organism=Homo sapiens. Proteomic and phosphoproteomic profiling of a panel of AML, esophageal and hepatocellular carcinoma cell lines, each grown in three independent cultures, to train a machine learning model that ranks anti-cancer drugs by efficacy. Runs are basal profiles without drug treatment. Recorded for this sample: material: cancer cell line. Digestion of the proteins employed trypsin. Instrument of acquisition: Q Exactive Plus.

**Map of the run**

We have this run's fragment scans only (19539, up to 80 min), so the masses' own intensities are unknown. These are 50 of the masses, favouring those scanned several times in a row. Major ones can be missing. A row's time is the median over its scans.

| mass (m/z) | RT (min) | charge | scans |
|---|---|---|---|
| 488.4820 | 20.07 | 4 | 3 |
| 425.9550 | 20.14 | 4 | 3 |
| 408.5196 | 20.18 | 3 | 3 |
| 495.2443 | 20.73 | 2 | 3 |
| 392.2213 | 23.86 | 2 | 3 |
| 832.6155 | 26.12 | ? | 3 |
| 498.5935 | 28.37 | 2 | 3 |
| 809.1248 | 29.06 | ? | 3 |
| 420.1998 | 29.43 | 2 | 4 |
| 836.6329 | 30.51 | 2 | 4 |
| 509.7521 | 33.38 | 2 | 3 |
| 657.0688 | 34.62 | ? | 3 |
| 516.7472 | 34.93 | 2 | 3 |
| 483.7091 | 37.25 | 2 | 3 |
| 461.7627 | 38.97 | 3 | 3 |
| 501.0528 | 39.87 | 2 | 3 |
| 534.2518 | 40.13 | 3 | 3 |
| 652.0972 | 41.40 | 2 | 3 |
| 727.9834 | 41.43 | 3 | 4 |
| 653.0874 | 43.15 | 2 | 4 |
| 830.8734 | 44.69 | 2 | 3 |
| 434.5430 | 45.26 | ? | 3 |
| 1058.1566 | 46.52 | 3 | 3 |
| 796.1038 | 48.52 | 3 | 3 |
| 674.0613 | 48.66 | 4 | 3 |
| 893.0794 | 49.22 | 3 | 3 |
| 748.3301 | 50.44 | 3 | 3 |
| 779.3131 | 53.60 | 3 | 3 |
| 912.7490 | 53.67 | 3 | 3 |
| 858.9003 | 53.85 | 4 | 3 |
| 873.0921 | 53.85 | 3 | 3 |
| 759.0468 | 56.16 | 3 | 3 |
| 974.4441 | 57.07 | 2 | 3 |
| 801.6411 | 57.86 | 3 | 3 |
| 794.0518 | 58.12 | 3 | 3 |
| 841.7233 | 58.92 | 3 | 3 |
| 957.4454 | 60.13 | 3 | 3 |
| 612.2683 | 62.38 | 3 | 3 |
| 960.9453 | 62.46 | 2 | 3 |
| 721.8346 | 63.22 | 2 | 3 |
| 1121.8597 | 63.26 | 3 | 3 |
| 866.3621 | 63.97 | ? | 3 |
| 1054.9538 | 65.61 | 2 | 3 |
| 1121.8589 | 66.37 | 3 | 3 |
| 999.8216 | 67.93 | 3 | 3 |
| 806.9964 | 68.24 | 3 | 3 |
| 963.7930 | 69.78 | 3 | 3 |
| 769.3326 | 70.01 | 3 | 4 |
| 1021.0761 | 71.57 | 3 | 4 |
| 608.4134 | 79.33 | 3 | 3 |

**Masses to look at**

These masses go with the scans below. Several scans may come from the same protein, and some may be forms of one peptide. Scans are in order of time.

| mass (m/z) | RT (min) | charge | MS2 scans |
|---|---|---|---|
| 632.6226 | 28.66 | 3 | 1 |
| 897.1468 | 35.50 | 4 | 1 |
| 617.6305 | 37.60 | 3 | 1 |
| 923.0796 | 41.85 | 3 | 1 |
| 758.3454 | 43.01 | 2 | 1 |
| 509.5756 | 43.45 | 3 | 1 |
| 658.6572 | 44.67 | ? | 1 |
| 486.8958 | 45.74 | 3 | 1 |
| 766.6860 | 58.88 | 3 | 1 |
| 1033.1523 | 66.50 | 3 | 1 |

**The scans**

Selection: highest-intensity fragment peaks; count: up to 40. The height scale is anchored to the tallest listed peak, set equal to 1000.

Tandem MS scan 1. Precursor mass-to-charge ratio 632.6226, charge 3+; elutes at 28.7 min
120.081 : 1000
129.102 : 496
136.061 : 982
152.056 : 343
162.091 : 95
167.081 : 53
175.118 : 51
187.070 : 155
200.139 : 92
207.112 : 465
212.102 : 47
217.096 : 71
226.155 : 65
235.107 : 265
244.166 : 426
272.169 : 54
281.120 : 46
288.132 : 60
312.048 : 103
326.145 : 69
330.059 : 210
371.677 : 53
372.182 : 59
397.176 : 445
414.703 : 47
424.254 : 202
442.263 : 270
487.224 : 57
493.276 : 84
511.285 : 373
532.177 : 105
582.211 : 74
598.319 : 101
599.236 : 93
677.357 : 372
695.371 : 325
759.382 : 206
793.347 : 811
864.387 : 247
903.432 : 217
Peak assignments:
ion	m/z
y2 +PK	244.166
y4 +PT	442.263
y7 +PSS(ph)	793.347
y7++	397.176
y8 +A	864.387
b2 +FS	235.107
b7	759.382
b9 +SG	903.432
y1-H2O	129.102
y2-H2O	226.155
y4-H2O	424.254
y5-H3PO4	511.285
y6-H3PO4	598.319
y7-H3PO4	695.371
b2-H2O	217.096
b3-H2O	288.132
b7-NH3++	371.677
b8-H2O++	414.703
a2	207.112
internal-GE	187.070
internal-AK	200.139
internal-PN	212.102
internal-PNN	326.145
imm. F	120.081
Match: FSAKPNNSGEAPSS(ph)PTPK
Estimated probability: 85%
Not ruled out: FSAKPNNSGEAPSSPT(ph)PK (5%)
The site of the modification is ambiguous.

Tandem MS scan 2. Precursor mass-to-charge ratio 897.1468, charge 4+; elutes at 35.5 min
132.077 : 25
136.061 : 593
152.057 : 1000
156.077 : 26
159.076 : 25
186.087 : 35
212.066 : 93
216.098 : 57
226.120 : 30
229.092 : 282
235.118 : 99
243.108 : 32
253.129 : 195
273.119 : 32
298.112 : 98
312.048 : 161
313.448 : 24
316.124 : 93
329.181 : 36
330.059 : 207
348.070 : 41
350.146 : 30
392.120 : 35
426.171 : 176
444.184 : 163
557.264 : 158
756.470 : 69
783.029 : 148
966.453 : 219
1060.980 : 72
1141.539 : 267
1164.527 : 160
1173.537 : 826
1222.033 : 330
Peak assignments:
ion	m/z
y1 +H	156.077
y2 +P	253.129
b2 +NN	229.092
b3 +S	316.124
b4 +Q	444.184
b5 +I	557.264
y2-H2O	235.118
y10-H3PO4	966.453
y22-H3PO4++	1060.980
y24-H3PO4++	1173.537
b2-NH3	212.066
b3-H2O	298.112
b4-H2O	426.171
internal-AS	159.076
internal-GQ	186.087
internal-SQ	216.098
internal-QP	226.120
internal-QN	243.108
internal-SGQ	273.119
internal-SQI	329.181
Match: NNSQIASGQNQPQAAAGSHQLSM(ox)GQPHNAAGPS(ph)PH
Estimated probability: 90%

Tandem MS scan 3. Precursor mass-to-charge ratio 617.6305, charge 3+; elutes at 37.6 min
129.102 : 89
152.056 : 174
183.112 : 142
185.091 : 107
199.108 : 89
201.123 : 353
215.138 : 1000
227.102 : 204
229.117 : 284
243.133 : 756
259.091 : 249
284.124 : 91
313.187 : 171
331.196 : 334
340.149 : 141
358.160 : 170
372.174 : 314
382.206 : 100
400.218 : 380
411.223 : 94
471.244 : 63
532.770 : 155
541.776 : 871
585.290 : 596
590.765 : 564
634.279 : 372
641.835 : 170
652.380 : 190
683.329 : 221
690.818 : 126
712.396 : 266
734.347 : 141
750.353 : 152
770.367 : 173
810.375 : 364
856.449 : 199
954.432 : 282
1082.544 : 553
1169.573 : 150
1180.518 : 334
Peak assignments:
ion	m/z
y3 +PSK	331.196
y7	810.375
y9 +GS	954.432
y11 +PE	1180.518
y11++	590.765
y12++ +S	634.279
y13++ +L	690.818
b2 +IE	243.133
b3 +E	372.174
b4 +V	471.244
y1-H2O	129.102
y3-H2O	313.187
y4-H3PO4	400.218
y7-H3PO4	712.396
y9-H3PO4	856.449
y11-H3PO4	1082.544
y11-H3PO4++	541.776
y12-H3PO4	1169.573
y12-H3PO4++	585.290
y13-H3PO4++	641.835
a2	215.138
internal-LS-H2O	183.112
internal-SP	185.091
internal-PE-CO	199.108
internal-LS	201.123
internal-PE	227.102
internal-EV	229.117
internal-EE	259.091
internal-PEG	284.124
internal-EEV-H2O	340.149
internal-EEV	358.160
Match: IEEVLSPEGSPSKS(ph)PSK
Estimated probability: 90%
Not ruled out: IEEVLSPEGSPSKSPS(ph)K (5%)
The site of the modification is ambiguous.

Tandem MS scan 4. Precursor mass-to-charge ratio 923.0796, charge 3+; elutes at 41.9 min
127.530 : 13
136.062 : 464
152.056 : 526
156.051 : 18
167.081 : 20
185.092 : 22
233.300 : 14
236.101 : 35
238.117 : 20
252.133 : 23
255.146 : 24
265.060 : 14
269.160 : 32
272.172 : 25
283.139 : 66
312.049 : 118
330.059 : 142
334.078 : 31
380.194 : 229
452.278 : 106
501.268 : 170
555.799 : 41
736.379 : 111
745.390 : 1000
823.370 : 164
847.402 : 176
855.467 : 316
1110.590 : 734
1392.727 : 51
Peak assignments:
ion	m/z
y2 +PR	272.172
y8	855.467
y11 +PSA	1110.590
y11++	555.799
y14 +PGQ	1392.727
y15++ +P	745.390
b2 +S(ph)P	265.060
y2-NH3	255.146
y15-H2O++	736.379
b2-H3PO4	167.081
b3-H3PO4	334.078
internal-PS	185.092
internal-PPG	252.133
internal-GQP	283.139
internal-GQPP	380.194
Match: S(ph)PS(ph)PPTQHTGQPPGQPSAPSQLSAPR
Estimated probability: 70%
Not ruled out: SPS(ph)PPTQHT(ph)GQPPGQPSAPSQLSAPR (5%)
The site of the modification is ambiguous.

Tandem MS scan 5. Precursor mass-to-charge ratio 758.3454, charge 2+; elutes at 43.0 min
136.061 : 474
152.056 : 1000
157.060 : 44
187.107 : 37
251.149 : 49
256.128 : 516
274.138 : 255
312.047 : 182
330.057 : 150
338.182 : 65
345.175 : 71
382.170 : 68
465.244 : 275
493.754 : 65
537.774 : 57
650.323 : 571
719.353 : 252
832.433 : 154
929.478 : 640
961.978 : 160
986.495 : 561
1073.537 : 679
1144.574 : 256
Peak assignments:
ion	m/z
y2 +YR	338.182
y5 +PTN	650.323
b3 +SSV	274.138
b4 +A	345.175
y6-H3PO4	719.353
y7-H3PO4	832.433
y8-H3PO4	929.478
y8-H3PO4++	465.244
y9-H3PO4	986.495
y9-H3PO4++	493.754
y10-H3PO4	1073.537
y11-H3PO4	1144.574
b2-H2O	157.060
b3-H2O	256.128
internal-SV	187.107
Match: SSVASGPIS(ph)PTNYR
Estimated probability: 99%

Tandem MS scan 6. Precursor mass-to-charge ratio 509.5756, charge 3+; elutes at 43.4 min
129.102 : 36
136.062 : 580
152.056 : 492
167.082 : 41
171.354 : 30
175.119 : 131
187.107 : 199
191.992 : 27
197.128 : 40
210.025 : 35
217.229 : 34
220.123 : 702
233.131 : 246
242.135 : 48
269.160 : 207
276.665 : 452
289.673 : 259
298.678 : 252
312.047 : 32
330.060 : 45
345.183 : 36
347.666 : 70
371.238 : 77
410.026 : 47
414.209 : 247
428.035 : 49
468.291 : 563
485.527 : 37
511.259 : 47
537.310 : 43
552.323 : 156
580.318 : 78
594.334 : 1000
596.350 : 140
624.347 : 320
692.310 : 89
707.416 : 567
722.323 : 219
Peak assignments:
ion	m/z
y1 +R	175.119
y3 +PV	371.238
y4 +P	468.291
y6 +GS(ph)	692.310
b3 +RST	345.183
b6 +S(ph)PI	722.323
y5-H3PO4	537.310
y5-H3PO4++	269.160
y6-H3PO4	594.334
y7-H3PO4	707.416
b4-H3PO4	414.209
b5-H3PO4	511.259
b6-H3PO4	624.347
internal-PV	197.128
Match: RSTS(ph)PIIGS(ph)PPVR
Estimated probability: 90%

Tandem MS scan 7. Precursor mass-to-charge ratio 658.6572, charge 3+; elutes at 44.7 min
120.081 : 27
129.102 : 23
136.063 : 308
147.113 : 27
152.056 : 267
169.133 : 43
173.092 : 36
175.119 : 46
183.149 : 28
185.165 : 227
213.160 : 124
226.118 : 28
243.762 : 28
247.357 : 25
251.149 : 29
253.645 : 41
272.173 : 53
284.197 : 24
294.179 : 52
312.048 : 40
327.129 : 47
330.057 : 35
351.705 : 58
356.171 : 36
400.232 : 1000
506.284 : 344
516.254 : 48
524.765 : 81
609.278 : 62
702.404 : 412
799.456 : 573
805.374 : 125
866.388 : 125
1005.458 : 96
Peak assignments:
ion	m/z
y1 +R	175.119
y2 +P	272.173
y4 +PH	506.284
y4++	253.645
y6 +PV	702.404
y6++	351.705
y7 +P	799.456
y7++	400.232
b8-H3PO4	866.388
internal-HI	251.149
internal-PPV	294.179
imm. F	120.081
Match: GNNFNHIS(ph)PIPPVPHPR as its M+1 isotope
Estimated probability: 90%

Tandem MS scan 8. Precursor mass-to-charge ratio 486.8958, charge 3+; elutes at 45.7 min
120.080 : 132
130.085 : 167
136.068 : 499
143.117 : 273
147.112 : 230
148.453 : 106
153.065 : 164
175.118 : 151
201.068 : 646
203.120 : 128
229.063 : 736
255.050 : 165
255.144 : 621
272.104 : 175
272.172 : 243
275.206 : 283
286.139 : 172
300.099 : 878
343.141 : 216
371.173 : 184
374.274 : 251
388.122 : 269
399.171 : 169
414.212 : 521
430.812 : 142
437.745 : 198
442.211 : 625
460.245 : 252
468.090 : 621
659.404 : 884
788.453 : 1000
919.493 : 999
Peak assignments:
ion	m/z
y1 +K	147.112
y2 +K	275.206
y3 +V	374.274
y6 +GDL	659.404
y7 +E	788.453
y8 +M	919.493
y8++	460.245
y1-NH3	130.085
b3-H3PO4	272.104
b4-H3PO4	343.141
b5-H3PO4	442.211
internal-GDL	286.139
Match: AS(ph)MAVMEGDLVKK
Estimated probability: 99%

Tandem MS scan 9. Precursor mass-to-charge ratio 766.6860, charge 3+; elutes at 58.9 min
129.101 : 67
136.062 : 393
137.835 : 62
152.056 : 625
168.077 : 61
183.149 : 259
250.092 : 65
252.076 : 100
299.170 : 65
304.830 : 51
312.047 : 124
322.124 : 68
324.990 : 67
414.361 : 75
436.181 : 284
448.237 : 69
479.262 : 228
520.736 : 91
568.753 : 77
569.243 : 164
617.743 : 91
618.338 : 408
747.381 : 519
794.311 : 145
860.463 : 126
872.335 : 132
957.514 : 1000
Peak assignments:
ion	m/z
y2++ +C(cam)R	168.077
y3 +I	448.237
y5 +GL	618.338
y6 +E	747.381
y7 +L	860.463
y8 +P	957.514
y8++	479.262
Match: QGMSMRES(ph)PVSAPLEGLIC(cam)R
Estimated probability: 65%
Not ruled out: QGMSMRESPVS(ph)APLEGLIC(cam)R (15%); QGMS(ph)MRESPVSAPLEGLIC(cam)R (10%)
The site of the modification is ambiguous.

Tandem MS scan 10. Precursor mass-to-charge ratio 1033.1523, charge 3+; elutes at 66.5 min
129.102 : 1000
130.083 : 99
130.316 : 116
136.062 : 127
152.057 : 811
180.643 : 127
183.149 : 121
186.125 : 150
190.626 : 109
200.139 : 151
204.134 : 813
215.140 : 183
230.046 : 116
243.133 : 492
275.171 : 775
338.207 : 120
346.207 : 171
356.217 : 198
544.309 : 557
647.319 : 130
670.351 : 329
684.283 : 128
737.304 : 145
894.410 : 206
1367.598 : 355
Peak assignments:
ion	m/z
y2 +GK	204.134
y3 +A	275.171
y4 +A	346.207
y6 +PT	544.309
b2 +EL	243.133
b3 +L	356.217
y1-H2O	129.102
y2-H2O	186.125
y8-H3PO4	670.351
y14-H3PO4	1367.598
b3-H2O	338.207
a2	215.140
internal-AK	200.139
Match: ELLAKPIGPDDAIDALSSDFTC(cam)GS(ph)PTAAGK
Estimated probability: 85%

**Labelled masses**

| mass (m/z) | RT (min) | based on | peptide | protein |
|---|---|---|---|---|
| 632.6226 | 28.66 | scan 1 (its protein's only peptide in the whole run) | FSAKPNNSGEAPSS(ph)PTPK (site uncertain) | LIG3 (rests on one peptide) |
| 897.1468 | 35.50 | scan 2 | NNSQIASGQNQPQAAAGSHQLSM(ox)GQPHNAAGPS(ph)PH | ARHGAP17 |
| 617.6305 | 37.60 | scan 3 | IEEVLSPEGSPSKS(ph)PSK (site uncertain) | ADD3 |
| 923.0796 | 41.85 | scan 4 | S(ph)PS(ph)PPTQHTGQPPGQPSAPSQLSAPR (uncertain) | ARHGAP17, if the peptide is right |
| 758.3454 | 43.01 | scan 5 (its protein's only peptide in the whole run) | SSVASGPIS(ph)PTNYR | HELZ2 (rests on one peptide) |
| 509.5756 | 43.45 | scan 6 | RSTS(ph)PIIGS(ph)PPVR | PATL1 |
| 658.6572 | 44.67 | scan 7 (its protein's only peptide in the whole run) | GNNFNHIS(ph)PIPPVPHPR as its M+1 isotope | PALMD (rests on one peptide) |
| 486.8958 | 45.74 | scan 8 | AS(ph)MAVMEGDLVKK | ARHGAP17 |
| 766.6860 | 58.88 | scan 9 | QGMSMRES(ph)PVSAPLEGLIC(cam)R (site uncertain) | NCOR1 |
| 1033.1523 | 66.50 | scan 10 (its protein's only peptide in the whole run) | ELLAKPIGPDDAIDALSSDFTC(cam)GS(ph)PTAAGK | a variant or close relative of CAST (rests on one peptide) |

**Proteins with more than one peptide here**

- Scans 2 and 8: 2 peptides of Rho GTPase-activating protein 17 (ARHGAP17, Q68EM7). These scans cover residues 483-495 and 593-627 of its 881 residues. Scan 4 may belong here too.